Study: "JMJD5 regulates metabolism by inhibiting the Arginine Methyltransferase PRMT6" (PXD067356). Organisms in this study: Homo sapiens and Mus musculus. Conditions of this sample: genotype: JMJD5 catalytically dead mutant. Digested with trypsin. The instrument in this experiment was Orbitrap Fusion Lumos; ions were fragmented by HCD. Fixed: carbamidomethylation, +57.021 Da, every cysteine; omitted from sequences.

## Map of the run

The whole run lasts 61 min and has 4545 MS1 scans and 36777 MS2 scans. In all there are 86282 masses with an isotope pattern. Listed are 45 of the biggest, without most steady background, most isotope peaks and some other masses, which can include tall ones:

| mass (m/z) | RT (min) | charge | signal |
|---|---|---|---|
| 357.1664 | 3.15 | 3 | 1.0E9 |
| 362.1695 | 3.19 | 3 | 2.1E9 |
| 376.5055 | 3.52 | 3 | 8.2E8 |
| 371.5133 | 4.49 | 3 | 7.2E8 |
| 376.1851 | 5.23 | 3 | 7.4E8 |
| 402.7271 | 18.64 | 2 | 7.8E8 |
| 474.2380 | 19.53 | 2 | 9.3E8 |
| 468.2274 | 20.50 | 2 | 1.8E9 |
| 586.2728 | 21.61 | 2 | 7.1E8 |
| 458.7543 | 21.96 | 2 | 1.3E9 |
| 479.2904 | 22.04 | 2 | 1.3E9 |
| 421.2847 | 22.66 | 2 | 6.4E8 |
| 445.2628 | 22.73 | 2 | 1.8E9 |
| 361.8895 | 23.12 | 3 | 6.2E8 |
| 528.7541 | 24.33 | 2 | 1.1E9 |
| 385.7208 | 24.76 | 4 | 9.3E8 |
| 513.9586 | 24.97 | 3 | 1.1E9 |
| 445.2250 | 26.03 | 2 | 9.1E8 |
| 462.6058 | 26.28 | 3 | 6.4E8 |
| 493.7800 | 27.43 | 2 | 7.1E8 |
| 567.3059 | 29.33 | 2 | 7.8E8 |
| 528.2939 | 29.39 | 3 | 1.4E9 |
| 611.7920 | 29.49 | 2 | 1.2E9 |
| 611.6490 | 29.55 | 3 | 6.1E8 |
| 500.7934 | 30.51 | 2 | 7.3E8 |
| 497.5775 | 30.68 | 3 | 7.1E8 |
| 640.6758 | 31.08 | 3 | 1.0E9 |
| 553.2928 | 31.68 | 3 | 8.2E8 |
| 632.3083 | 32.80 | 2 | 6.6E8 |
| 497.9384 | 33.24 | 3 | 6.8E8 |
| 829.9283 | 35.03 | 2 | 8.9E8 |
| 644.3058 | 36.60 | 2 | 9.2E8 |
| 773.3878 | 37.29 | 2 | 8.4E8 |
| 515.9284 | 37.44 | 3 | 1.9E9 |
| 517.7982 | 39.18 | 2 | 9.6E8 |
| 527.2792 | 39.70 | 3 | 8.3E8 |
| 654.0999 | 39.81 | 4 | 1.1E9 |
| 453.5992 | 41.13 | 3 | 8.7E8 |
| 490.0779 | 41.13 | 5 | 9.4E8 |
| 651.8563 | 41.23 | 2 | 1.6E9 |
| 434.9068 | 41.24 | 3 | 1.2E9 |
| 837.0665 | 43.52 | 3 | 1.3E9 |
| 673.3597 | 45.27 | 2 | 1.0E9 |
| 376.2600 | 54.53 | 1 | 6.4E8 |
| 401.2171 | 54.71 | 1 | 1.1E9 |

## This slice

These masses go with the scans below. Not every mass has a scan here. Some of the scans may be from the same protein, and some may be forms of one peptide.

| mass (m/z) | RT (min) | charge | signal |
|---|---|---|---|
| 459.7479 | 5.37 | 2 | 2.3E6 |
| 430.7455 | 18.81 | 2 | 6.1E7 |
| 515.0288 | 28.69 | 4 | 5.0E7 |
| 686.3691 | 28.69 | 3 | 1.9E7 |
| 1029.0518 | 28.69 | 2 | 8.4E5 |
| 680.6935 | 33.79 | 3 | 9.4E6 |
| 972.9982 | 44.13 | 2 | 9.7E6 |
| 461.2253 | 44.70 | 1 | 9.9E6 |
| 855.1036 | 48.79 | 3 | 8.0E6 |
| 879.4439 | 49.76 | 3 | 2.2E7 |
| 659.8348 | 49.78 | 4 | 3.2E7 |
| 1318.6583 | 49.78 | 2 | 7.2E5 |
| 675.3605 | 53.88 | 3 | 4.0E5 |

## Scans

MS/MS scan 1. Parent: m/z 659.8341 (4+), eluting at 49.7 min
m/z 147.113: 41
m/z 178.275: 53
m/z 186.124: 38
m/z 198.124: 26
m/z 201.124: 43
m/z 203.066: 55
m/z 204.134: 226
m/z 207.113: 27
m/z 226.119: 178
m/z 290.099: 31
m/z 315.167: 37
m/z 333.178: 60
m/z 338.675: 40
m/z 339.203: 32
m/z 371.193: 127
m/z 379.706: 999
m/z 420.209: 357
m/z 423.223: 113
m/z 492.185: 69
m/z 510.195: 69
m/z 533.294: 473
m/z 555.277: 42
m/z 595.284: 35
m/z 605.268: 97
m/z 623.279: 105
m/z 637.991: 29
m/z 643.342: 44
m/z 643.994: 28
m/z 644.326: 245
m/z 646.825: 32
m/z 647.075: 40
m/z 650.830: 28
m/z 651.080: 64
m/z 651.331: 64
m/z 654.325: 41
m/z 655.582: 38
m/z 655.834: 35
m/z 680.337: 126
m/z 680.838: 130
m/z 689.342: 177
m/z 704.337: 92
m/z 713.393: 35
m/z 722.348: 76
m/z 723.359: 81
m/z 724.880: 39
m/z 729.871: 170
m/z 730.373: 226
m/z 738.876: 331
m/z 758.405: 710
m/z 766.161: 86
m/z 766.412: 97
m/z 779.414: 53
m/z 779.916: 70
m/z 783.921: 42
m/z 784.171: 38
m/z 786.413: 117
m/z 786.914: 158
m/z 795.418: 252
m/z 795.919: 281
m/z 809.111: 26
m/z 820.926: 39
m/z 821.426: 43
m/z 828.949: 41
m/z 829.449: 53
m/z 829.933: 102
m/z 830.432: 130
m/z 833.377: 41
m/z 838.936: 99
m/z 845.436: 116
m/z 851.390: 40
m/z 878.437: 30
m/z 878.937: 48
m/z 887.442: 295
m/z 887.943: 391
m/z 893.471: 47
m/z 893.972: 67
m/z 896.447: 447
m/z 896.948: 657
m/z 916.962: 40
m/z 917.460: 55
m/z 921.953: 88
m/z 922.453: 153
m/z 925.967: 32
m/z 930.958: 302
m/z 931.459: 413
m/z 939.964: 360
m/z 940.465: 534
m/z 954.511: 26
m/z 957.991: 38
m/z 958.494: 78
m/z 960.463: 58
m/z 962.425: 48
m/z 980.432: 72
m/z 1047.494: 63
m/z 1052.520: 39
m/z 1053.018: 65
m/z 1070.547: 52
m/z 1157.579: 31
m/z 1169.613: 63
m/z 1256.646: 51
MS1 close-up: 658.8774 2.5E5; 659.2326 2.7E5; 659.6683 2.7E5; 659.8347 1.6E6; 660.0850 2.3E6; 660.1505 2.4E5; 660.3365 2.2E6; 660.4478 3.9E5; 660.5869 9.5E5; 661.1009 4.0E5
Peptide call: EQDHLVEEVARAVLSDSPQLSEGK
Probability correct: 99%
Assigned peaks: 147.113 y(1) | 204.134 y(2) | 333.178 y(3) | 420.209 y(4) | 533.294 y(5) | 758.405 y(7) | 379.706 y(7)²⁺ | 845.436 y(8) | 423.223 y(8)²⁺ | 960.463 y(9) | 1047.494 y(10) | 779.414 y(15)²⁺ | 828.949 y(16)²⁺ | 893.471 y(17)²⁺ | 957.991 y(18)²⁺ | 510.195 b(4) | 623.279 b(5) | 722.348 b(6) | 851.390 b(7) | 980.432 b(8) | 689.342 b(12)²⁺ | 738.876 b(13)²⁺ | 795.418 b(14)²⁺ | 838.936 b(15)²⁺ | 896.447 b(16)²⁺ | 939.964 b(17)²⁺ | 1052.520 b(19)²⁺ | 186.124 y(2)-H2O | 315.167 y(3)-H2O | 643.342 y(6)-H2O | 644.326 y(6)-NH3 | 371.193 y(7)-NH3²⁺ | 492.185 b(4)-H2O | 605.268 b(5)-H2O | 704.337 b(6)-H2O | 833.377 b(7)-H2O | 962.425 b(8)-H2O | 680.337 b(12)-H2O²⁺ | 729.871 b(13)-H2O²⁺ | 786.413 b(14)-H2O²⁺ | 829.933 b(15)-H2O²⁺ | 887.442 b(16)-H2O²⁺ | 930.958 b(17)-H2O²⁺ | 931.459 b(17)-NH3²⁺ | 595.284 a(5) | 655.582 parent-NH3⁴⁺ | 198.124 PQ-CO internal | 201.124 LS internal | 203.066 SD internal | 226.119 PQ internal | 290.099 SDS internal | 339.203 PQL internal | 555.277 PQLSE internal | 655.834 parent-NH3⁴⁺ M+1 | 680.838 b(12)-H2O²⁺ M+1 | 730.373 b(13)-H2O²⁺ M+1 | 779.916 y(15)²⁺ M+1 | 786.914 b(14)-H2O²⁺ M+1 | 795.919 b(14)²⁺ M+1 | 829.449 y(16)²⁺ M+1 | 830.432 b(15)-H2O²⁺ M+1 | 887.943 b(16)-H2O²⁺ M+1 | 893.972 y(17)²⁺ M+1 | 896.948 b(16)²⁺ M+1 | 940.465 b(17)²⁺ M+1 | 958.494 y(18)²⁺ M+1 | 1053.018 b(19)²⁺ M+1

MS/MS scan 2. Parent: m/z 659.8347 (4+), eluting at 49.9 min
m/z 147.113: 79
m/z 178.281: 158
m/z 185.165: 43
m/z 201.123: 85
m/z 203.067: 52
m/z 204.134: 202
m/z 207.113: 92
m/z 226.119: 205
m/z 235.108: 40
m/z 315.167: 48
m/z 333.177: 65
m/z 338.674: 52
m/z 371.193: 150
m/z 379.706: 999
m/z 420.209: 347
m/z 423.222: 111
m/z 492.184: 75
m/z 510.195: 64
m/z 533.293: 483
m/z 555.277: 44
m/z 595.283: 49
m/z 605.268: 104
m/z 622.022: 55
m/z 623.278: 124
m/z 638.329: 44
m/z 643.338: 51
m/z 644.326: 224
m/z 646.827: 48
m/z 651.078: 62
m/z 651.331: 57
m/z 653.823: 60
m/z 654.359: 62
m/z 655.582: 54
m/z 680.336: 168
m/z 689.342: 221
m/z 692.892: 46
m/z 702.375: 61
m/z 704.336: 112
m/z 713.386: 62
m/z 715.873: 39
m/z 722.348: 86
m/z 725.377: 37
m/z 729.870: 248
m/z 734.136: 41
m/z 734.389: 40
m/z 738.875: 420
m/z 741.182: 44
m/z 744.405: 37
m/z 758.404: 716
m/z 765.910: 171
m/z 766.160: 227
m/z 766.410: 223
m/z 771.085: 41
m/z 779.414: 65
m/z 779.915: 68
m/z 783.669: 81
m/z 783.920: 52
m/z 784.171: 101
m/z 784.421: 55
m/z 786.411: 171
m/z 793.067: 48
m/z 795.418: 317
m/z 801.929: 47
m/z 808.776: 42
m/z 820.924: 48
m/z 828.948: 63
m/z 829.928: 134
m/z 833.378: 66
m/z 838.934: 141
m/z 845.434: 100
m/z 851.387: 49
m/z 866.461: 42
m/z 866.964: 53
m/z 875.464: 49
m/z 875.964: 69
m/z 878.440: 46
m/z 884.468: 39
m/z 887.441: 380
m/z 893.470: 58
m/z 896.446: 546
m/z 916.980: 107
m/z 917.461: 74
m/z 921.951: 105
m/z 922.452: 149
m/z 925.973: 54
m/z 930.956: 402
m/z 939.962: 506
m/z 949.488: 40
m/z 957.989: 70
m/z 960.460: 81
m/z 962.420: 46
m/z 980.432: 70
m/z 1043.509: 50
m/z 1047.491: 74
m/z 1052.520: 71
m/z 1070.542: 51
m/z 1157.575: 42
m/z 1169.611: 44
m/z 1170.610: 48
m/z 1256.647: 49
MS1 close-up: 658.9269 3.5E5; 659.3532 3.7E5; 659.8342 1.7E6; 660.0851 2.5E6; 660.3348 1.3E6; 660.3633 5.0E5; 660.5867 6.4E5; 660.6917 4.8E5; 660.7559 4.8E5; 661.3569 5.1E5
Same precursor as scan 1 and at about the same time. Recurring here: that scan's y(8), y(8)²⁺, y(9), y(10), y(15)²⁺, y(16)²⁺, y(17)²⁺ and y(18)²⁺.
Peptide call: EQDHLVEEVARAVLSDSPQLSEGK
Probability correct: 99%
Assigned peaks: 147.113 y(1) | 204.134 y(2) | 333.177 y(3) | 420.209 y(4) | 533.293 y(5) | 758.404 y(7) | 379.706 y(7)²⁺ | 845.434 y(8) | 423.222 y(8)²⁺ | 960.460 y(9) | 1047.491 y(10) | 779.414 y(15)²⁺ | 828.948 y(16)²⁺ | 893.470 y(17)²⁺ | 957.989 y(18)²⁺ | 510.195 b(4) | 623.278 b(5) | 722.348 b(6) | 851.387 b(7) | 980.432 b(8) | 653.823 b(11)²⁺ | 689.342 b(12)²⁺ | 738.875 b(13)²⁺ | 795.418 b(14)²⁺ | 838.934 b(15)²⁺ | 896.446 b(16)²⁺ | 939.962 b(17)²⁺ | 1052.520 b(19)²⁺ | 315.167 y(3)-H2O | 643.338 y(6)-H2O | 644.326 y(6)-NH3 | 371.193 y(7)-NH3²⁺ | 884.468 y(17)-H2O²⁺ | 492.184 b(4)-H2O | 605.268 b(5)-H2O | 704.336 b(6)-H2O | 833.378 b(7)-H2O | 962.420 b(8)-H2O | 680.336 b(12)-H2O²⁺ | 729.870 b(13)-H2O²⁺ | 786.411 b(14)-H2O²⁺ | 829.928 b(15)-H2O²⁺ | 887.441 b(16)-H2O²⁺ | 930.956 b(17)-H2O²⁺ | 1043.509 b(19)-H2O²⁺ | 595.283 a(5) | 655.582 parent-NH3⁴⁺ | 201.123 LS internal | 203.067 SD internal | 226.119 PQ internal | 555.277 PQLSE internal | 779.915 y(15)²⁺ M+1

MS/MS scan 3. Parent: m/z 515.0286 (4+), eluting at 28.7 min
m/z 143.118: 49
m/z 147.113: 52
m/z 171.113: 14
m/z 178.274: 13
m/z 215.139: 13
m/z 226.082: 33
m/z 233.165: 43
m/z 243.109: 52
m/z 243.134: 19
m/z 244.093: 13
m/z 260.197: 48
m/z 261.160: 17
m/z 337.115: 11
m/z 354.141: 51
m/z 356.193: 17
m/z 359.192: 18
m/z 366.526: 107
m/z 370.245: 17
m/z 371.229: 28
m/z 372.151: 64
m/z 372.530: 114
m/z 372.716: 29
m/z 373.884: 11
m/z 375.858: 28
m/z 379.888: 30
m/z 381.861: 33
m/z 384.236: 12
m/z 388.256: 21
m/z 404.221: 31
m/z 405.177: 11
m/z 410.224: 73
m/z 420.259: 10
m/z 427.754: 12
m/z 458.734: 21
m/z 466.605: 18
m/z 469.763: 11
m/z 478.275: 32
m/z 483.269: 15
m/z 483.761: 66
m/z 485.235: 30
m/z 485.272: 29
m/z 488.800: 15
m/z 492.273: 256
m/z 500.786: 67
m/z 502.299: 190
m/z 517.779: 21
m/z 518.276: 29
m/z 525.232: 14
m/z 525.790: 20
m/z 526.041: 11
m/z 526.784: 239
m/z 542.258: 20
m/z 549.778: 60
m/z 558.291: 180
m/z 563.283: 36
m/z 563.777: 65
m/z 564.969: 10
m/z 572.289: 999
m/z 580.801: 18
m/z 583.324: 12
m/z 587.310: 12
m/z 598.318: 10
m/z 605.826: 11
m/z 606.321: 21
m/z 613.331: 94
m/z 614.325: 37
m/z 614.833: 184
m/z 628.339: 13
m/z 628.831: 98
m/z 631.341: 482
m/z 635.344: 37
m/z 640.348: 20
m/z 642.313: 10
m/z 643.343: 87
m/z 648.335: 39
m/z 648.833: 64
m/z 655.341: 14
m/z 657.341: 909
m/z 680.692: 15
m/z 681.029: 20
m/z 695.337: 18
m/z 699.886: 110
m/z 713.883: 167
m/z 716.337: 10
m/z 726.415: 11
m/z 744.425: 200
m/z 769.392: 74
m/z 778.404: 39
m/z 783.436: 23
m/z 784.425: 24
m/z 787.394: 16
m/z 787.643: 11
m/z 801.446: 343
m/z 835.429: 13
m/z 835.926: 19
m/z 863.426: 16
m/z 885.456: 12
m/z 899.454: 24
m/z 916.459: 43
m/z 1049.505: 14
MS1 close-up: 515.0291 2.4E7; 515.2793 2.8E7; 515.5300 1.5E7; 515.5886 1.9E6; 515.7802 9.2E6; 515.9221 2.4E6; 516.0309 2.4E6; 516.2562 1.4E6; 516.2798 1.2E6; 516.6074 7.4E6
Peptide call: QVRNLRSECIGLENQIK
Probability correct: 99%
Assigned peaks: 147.113 y(1) | 260.197 y(2) | 388.256 y(3) | 502.299 y(4) | 631.341 y(5) | 744.425 y(6) | 372.716 y(6)²⁺ | 801.446 y(7) | 384.236 b(3) | 427.754 b(7)²⁺ | 492.273 b(8)²⁺ | 572.289 b(9)²⁺ | 381.861 b(9)³⁺ | 628.831 b(10)²⁺ | 657.341 b(11)²⁺ | 713.883 b(12)²⁺ | 778.404 b(13)²⁺ | 835.429 b(14)²⁺ | 899.454 b(15)²⁺ | 370.245 y(3)-H2O | 371.229 y(3)-NH3 | 485.272 y(4)-NH3 | 613.331 y(5)-H2O | 726.415 y(6)-H2O | 783.436 y(7)-H2O | 784.425 y(7)-NH3 | 483.269 b(8)-H2O²⁺ | 483.761 b(8)-NH3²⁺ | 563.283 b(9)-H2O²⁺ | 563.777 b(9)-NH3²⁺ | 648.335 b(11)-H2O²⁺ | 648.833 b(11)-NH3²⁺ | 769.392 b(13)-H2O²⁺ | 143.118 IG-CO internal | 171.113 IG internal | 215.139 LE-CO internal | 226.082 EN-H2O internal | 243.109 NQ internal | 243.134 LE internal | 244.093 EN internal | 354.141 ENQ-H2O internal | 356.193 NQI internal | 372.151 ENQ internal | 485.235 LENQ internal | 835.926 b(14)²⁺ M+1

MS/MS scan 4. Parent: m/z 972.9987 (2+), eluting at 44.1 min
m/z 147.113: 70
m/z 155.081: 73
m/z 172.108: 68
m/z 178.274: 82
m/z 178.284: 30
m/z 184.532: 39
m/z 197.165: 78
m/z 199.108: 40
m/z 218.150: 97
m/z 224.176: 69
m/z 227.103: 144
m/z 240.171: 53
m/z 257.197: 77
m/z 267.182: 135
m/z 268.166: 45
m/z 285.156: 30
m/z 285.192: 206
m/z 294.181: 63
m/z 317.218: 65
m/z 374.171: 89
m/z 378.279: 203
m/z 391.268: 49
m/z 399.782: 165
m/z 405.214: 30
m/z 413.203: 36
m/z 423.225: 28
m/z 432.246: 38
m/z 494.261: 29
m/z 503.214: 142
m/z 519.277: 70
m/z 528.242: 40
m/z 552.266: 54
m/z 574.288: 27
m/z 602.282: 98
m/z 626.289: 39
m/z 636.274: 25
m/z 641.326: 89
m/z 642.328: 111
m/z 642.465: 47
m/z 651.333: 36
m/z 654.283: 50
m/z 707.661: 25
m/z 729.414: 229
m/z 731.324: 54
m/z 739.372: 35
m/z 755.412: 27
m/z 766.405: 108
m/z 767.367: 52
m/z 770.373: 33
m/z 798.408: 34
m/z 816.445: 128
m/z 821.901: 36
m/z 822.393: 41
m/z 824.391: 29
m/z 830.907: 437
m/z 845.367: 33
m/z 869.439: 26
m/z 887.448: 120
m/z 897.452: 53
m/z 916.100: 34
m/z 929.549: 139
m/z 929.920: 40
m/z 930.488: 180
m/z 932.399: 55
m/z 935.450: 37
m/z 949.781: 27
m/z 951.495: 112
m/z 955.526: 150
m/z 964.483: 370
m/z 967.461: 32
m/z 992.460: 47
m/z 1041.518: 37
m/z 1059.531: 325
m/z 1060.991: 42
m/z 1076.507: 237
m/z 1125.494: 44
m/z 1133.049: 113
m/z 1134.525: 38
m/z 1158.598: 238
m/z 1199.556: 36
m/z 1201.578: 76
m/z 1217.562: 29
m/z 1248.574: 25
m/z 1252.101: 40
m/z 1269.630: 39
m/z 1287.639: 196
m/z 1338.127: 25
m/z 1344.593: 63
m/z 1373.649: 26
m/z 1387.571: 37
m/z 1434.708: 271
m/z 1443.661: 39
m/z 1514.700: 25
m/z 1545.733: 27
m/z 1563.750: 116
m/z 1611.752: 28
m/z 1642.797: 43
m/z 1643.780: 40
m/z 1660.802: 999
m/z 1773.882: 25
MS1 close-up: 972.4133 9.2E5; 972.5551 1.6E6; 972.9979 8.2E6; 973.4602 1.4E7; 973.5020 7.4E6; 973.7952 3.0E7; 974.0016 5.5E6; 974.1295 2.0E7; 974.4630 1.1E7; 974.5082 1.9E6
Peptide call: [Carbamyl]-KIPEFEVENSPLSDVAK
Probability correct: 90%
Assigned peaks: 147.113 y(1) | 218.150 y(2) | 317.218 y(3) | 432.246 y(4) | 519.277 y(5) | 729.414 y(7) | 816.445 y(8) | 930.488 y(9) | 1059.531 y(10) | 1158.598 y(11) | 1287.639 y(12) | 1434.708 y(13) | 1563.750 y(14) | 1660.802 y(15) | 830.907 y(15)²⁺ | 1773.882 y(16) | 887.448 y(16)²⁺ | 172.108 b(1) | 285.192 b(2) | 1041.518 y(10)-H2O | 1269.630 y(12)-H2O | 1545.733 y(14)-H2O | 1642.797 y(15)-H2O | 1643.780 y(15)-NH3 | 821.901 y(15)-H2O²⁺ | 822.393 y(15)-NH3²⁺ | 267.182 b(2)-H2O | 268.166 b(2)-NH3 | 494.261 b(4)-NH3 | 641.326 b(5)-NH3 | 770.373 b(6)-NH3 | 869.439 b(7)-NH3 | 1199.556 b(10)-NH3 | 1611.752 b(14)-NH3 | 257.197 a(2) | 964.483 parent-NH3²⁺ | 199.108 PE-CO internal | 227.103 PE internal | 374.171 PEF internal | 413.203 PLSD internal | 503.214 PEFE internal | 602.282 PEFEV internal | 731.324 PEFEVE internal

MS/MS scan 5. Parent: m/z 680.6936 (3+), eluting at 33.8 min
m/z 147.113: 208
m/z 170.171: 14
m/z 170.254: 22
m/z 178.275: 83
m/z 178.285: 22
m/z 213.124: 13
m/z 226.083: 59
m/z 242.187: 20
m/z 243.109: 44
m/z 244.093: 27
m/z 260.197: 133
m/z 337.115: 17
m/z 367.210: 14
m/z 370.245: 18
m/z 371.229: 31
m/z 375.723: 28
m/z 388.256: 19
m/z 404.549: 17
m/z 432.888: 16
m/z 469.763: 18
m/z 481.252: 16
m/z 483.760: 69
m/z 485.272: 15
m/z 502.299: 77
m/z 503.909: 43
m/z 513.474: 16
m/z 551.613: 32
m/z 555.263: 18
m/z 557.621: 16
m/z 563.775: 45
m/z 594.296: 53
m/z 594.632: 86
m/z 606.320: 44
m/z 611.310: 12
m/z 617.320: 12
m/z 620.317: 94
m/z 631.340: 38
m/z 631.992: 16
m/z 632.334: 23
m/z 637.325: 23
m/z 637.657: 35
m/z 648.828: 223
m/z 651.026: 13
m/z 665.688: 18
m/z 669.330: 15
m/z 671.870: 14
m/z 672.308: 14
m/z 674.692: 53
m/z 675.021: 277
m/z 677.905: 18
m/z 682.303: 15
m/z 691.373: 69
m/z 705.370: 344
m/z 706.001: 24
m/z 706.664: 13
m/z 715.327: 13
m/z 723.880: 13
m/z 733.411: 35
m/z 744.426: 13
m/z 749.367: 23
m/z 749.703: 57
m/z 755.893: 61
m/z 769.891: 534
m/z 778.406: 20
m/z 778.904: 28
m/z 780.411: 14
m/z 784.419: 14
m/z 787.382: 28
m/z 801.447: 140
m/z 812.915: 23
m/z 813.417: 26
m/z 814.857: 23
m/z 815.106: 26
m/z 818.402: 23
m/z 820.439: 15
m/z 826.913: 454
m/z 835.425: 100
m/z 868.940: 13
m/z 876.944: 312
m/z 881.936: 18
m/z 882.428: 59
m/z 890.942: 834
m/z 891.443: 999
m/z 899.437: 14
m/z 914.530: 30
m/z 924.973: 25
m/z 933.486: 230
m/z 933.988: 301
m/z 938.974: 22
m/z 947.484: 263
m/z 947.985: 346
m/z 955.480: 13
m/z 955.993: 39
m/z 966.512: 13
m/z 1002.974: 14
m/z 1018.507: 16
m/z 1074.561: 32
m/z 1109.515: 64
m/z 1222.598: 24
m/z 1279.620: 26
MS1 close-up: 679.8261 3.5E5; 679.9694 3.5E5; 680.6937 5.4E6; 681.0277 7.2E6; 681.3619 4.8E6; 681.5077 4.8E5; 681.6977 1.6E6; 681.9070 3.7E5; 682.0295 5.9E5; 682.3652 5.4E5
Compared with scan 3, this peptide measures about 17.03 Da lighter. The peaks in common include that scan's y(1), y(2), y(3), y(4), y(5), y(6) and y(7). Moved by the same mass, divided by the ion's charge: that scan's b(3) to 367.210, b(8)²⁺ to 483.760, b(9)²⁺ to 563.775, b(10)²⁺ to 620.317, b(11)²⁺ to 648.828.
Peptide call: [Gln->pyro-Glu]-QVRNLRSECIGLENQIK
Probability correct: 99%
Assigned peaks: 147.113 y(1) | 260.197 y(2) | 388.256 y(3) | 502.299 y(4) | 631.340 y(5) | 744.426 y(6) | 801.447 y(7) | 914.530 y(8) | 1074.561 y(9) | 723.880 y(12)²⁺ | 780.411 y(13)²⁺ | 367.210 b(3) | 481.252 b(4) | 375.723 b(6)²⁺ | 966.512 b(8) | 483.760 b(8)²⁺ | 563.775 b(9)²⁺ | 620.317 b(10)²⁺ | 648.828 b(11)²⁺ | 705.370 b(12)²⁺ | 769.891 b(13)²⁺ | 826.913 b(14)²⁺ | 890.942 b(15)²⁺ | 947.484 b(16)²⁺ | 242.187 y(2)-H2O | 370.245 y(3)-H2O | 371.229 y(3)-NH3 | 485.272 y(4)-NH3 | 784.419 y(7)-NH3 | 733.411 b(6)-NH3 | 820.439 b(7)-NH3 | 1109.515 b(9)-NH3 | 555.263 b(9)-NH3²⁺ | 1222.598 b(10)-NH3 | 611.310 b(10)-H2O²⁺ | 1279.620 b(11)-NH3 | 818.402 b(14)-NH3²⁺ | 881.936 b(15)-H2O²⁺ | 882.428 b(15)-NH3²⁺ | 938.974 b(16)-NH3²⁺ | 674.692 parent-H2O³⁺ | 675.021 parent-NH3³⁺ | 226.083 EN-H2O internal | 243.109 NQ internal | 244.093 EN internal | 891.443 b(15)²⁺ M+1 | 947.985 b(16)²⁺ M+1

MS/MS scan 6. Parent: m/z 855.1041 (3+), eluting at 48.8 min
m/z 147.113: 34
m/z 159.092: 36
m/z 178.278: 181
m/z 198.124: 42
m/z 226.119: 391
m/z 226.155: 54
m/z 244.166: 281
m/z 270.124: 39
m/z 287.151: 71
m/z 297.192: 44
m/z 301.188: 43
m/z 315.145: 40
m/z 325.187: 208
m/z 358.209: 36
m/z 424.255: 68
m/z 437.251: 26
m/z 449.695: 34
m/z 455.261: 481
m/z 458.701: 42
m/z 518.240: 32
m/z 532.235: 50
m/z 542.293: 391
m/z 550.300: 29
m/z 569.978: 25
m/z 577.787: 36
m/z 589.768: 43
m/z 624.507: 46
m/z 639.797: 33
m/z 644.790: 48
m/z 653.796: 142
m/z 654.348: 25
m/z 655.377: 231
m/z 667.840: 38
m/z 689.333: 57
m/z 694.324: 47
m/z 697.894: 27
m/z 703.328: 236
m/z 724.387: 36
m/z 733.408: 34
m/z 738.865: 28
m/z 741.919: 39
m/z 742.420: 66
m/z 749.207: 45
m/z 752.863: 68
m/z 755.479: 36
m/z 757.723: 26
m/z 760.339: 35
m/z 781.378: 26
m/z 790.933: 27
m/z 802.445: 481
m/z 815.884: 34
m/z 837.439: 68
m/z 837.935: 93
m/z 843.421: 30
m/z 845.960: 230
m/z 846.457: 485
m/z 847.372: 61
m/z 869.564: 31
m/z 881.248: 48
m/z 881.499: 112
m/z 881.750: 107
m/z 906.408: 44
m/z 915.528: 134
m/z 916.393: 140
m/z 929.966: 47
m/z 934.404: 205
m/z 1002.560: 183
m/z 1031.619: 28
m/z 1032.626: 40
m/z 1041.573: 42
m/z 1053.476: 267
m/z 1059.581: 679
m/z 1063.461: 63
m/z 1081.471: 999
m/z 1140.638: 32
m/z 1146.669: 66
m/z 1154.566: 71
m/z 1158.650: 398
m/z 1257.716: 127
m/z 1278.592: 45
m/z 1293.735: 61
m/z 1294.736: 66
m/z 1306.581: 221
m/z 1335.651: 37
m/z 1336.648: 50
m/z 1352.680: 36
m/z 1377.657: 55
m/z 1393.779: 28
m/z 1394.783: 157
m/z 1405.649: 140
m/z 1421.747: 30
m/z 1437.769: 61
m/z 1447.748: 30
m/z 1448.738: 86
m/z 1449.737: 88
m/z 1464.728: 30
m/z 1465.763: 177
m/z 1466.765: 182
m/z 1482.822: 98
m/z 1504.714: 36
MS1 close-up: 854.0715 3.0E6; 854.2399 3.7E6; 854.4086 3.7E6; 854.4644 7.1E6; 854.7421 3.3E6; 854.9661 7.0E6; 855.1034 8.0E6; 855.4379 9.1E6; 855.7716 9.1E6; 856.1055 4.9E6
Peptide call: RISGECGSSFPQVVGSLFLSPGGPK
Probability correct: 99%
Assigned peaks: 147.113 y(1) | 244.166 y(2) | 301.188 y(3) | 358.209 y(4) | 455.261 y(5) | 542.293 y(6) | 655.377 y(7) | 802.445 y(8) | 915.528 y(9) | 1002.560 y(10) | 1059.581 y(11) | 1158.650 y(12) | 1257.716 y(13) | 1482.822 y(15) | 741.919 y(15)²⁺ | 760.339 b(7) | 847.372 b(8) | 934.404 b(9) | 1081.471 b(10) | 589.768 b(11)²⁺ | 1306.581 b(12) | 653.796 b(12)²⁺ | 1405.649 b(13) | 1504.714 b(14) | 752.863 b(14)²⁺ | 781.378 b(15)²⁺ | 226.155 y(2)-H2O | 1041.573 y(11)-H2O | 1140.638 y(12)-H2O | 733.408 y(15)-NH3²⁺ | 916.393 b(9)-H2O | 458.701 b(9)-H2O²⁺ | 1063.461 b(10)-H2O | 532.235 b(10)-H2O²⁺ | 644.790 b(12)-H2O²⁺ | 694.324 b(13)-H2O²⁺ | 815.884 b(16)-H2O²⁺ | 906.408 a(9) | 1053.476 a(10) | 1278.592 a(12) | 1377.657 a(13) | 198.124 PQ-CO internal | 226.119 PQ internal | 325.187 PQV internal | 424.255 PQVV internal | 742.420 y(15)²⁺ M+1

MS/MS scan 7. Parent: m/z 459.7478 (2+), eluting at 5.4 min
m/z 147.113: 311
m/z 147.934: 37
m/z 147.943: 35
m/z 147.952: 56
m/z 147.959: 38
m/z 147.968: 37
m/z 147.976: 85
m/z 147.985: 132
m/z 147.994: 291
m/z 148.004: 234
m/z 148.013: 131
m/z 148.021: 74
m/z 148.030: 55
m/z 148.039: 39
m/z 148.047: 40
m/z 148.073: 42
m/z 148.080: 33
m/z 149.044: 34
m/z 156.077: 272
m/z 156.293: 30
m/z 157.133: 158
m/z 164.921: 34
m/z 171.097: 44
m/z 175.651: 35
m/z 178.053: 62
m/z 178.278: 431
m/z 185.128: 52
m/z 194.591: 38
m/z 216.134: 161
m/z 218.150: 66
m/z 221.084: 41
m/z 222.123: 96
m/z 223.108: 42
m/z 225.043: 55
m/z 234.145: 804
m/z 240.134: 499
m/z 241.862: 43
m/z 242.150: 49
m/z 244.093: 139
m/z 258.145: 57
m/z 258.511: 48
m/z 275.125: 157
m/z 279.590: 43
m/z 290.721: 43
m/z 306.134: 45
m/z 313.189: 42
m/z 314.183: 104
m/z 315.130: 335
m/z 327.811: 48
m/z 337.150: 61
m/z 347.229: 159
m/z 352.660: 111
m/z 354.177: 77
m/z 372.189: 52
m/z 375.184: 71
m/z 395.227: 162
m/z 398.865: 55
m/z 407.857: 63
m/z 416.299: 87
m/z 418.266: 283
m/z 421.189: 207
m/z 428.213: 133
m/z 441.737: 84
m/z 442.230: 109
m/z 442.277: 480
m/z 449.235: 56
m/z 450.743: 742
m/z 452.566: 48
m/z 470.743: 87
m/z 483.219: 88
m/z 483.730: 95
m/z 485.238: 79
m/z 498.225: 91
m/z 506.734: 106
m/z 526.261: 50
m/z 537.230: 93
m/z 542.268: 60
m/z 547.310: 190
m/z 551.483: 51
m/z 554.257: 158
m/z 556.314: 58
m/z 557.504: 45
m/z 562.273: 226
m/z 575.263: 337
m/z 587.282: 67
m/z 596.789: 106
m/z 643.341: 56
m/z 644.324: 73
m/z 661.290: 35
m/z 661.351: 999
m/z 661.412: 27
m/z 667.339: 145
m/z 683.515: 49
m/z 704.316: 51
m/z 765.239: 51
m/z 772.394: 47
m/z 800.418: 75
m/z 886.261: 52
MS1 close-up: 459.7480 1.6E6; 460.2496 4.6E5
Peptide call: EKNEAISK
Probability correct: 99%
Assigned peaks: 147.113 y(1) | 234.145 y(2) | 347.229 y(3) | 418.266 y(4) | 547.310 y(5) | 661.351 y(6) | 395.227 y(7)²⁺ | 258.145 b(2) | 372.189 b(3) | 216.134 y(2)-H2O | 643.341 y(6)-H2O | 644.324 y(6)-NH3 | 240.134 b(2)-H2O | 354.177 b(3)-H2O | 483.219 b(4)-H2O | 554.257 b(5)-H2O | 667.339 b(6)-H2O | 450.743 parent-H2O²⁺ | 157.133 AI-CO internal | 185.128 AI internal | 244.093 NE internal | 315.130 NEA internal | 428.213 NEAI internal

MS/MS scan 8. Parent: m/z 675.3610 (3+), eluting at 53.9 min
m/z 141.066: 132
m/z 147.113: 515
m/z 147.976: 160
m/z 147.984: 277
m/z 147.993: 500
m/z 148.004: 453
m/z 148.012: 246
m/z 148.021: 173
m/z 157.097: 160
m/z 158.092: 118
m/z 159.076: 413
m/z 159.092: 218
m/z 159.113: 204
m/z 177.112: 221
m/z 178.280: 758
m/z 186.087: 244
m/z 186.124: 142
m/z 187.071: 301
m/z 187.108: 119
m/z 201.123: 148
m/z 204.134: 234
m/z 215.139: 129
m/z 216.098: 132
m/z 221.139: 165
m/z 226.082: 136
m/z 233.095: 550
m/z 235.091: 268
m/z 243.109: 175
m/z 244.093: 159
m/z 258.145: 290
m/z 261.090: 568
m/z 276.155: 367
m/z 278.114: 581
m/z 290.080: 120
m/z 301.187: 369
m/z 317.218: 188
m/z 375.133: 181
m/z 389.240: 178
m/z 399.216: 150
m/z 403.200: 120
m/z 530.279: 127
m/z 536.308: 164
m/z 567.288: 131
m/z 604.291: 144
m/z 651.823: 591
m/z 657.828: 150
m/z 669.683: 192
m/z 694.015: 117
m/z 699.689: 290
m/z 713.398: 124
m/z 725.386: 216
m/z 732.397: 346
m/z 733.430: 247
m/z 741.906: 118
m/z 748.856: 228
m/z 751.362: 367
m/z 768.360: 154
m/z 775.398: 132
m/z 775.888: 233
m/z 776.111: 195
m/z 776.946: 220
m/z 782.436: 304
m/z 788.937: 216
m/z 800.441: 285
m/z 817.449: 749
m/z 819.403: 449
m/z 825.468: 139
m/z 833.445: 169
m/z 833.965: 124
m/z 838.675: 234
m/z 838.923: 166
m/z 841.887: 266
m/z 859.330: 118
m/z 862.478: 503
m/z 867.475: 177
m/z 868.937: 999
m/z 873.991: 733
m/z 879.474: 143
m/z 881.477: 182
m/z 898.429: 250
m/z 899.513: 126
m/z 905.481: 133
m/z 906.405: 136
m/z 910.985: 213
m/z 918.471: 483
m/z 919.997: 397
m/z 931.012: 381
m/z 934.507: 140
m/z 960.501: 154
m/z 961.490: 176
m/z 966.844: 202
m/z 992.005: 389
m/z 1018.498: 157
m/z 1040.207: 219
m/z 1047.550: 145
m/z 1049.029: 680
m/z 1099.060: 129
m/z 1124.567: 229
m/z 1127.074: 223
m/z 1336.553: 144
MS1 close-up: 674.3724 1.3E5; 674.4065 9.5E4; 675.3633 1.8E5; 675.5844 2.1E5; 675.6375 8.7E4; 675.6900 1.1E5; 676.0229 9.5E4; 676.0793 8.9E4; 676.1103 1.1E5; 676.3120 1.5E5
Peptide call: VRSLWASVNETLMFLEK via the M+1 peak
Probability correct: 90%
Assigned peaks: 147.113 y(1) | 276.155 y(2) | 389.240 y(3) | 536.308 y(4) | 881.477 y(7) | 1124.567 y(9) | 800.441 b(7) | 899.513 b(8) | 258.145 y(2)-H2O | 775.888 y(13)-NH3²⁺ | 782.436 b(7)-H2O | 159.092 imm W

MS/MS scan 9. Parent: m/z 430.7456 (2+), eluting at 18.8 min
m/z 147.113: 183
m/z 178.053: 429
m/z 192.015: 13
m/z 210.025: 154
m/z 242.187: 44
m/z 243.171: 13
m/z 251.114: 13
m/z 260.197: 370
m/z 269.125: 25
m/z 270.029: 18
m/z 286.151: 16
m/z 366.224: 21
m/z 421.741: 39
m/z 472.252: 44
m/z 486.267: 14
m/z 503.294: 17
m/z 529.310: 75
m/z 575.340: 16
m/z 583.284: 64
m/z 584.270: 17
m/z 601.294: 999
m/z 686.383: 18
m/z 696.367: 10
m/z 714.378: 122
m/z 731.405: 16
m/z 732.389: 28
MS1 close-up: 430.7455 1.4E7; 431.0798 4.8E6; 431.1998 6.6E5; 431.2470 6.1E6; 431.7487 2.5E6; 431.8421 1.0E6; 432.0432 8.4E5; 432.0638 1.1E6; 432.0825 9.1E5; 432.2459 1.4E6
Peptide call: ERLSDLK
Probability correct: 99%
Assigned peaks: 147.113 y(1) | 260.197 y(2) | 575.340 y(5) | 366.224 y(6)²⁺ | 286.151 b(2) | 486.267 b(4) | 601.294 b(5) | 714.378 b(6) | 242.187 y(2)-H2O | 243.171 y(2)-NH3 | 269.125 b(2)-NH3 | 583.284 b(5)-H2O | 584.270 b(5)-NH3 | 696.367 b(6)-H2O | 686.383 a(6) | 421.741 parent-H2O²⁺ | 472.252 RLSD internal

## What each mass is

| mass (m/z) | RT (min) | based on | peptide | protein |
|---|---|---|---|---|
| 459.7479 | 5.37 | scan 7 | EKNEAISK | HAUS6 |
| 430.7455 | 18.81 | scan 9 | ERLSDLK | HAUS6 |
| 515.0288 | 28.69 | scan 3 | QVRNLRSECIGLENQIK | HAUS6 |
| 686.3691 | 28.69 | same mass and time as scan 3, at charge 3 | QVRNLRSECIGLENQIK | HAUS6 |
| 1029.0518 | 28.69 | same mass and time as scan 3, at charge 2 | QVRNLRSECIGLENQIK | HAUS6 |
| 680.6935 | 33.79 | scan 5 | [Gln->pyro-Glu]-QVRNLRSECIGLENQIK | HAUS6 |
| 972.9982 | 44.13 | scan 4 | [Carbamyl]-KIPEFEVENSPLSDVAK | HAUS6 |
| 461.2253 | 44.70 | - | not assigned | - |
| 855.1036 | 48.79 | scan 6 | RISGECGSSFPQVVGSLFLSPGGPK | HAUS6 |
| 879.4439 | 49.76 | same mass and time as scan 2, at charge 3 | EQDHLVEEVARAVLSDSPQLSEGK | HAUS6 |
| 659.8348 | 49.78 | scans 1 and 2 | EQDHLVEEVARAVLSDSPQLSEGK | HAUS6 |
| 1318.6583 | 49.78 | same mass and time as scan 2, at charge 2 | EQDHLVEEVARAVLSDSPQLSEGK | HAUS6 |
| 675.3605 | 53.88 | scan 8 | VRSLWASVNETLMFLEK via the M+1 peak | HAUS6 |

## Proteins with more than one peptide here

- Scans 1, 2, 3, 4, 5, 6, 7, 8 and 9: 7 peptides of HAUS augmin-like complex subunit 6 (HAUS6, Q7Z4H7). These scans cover residues 99-123, 200-216, 234-250, 346-352, 490-514 and 536-559 of its 955 residues.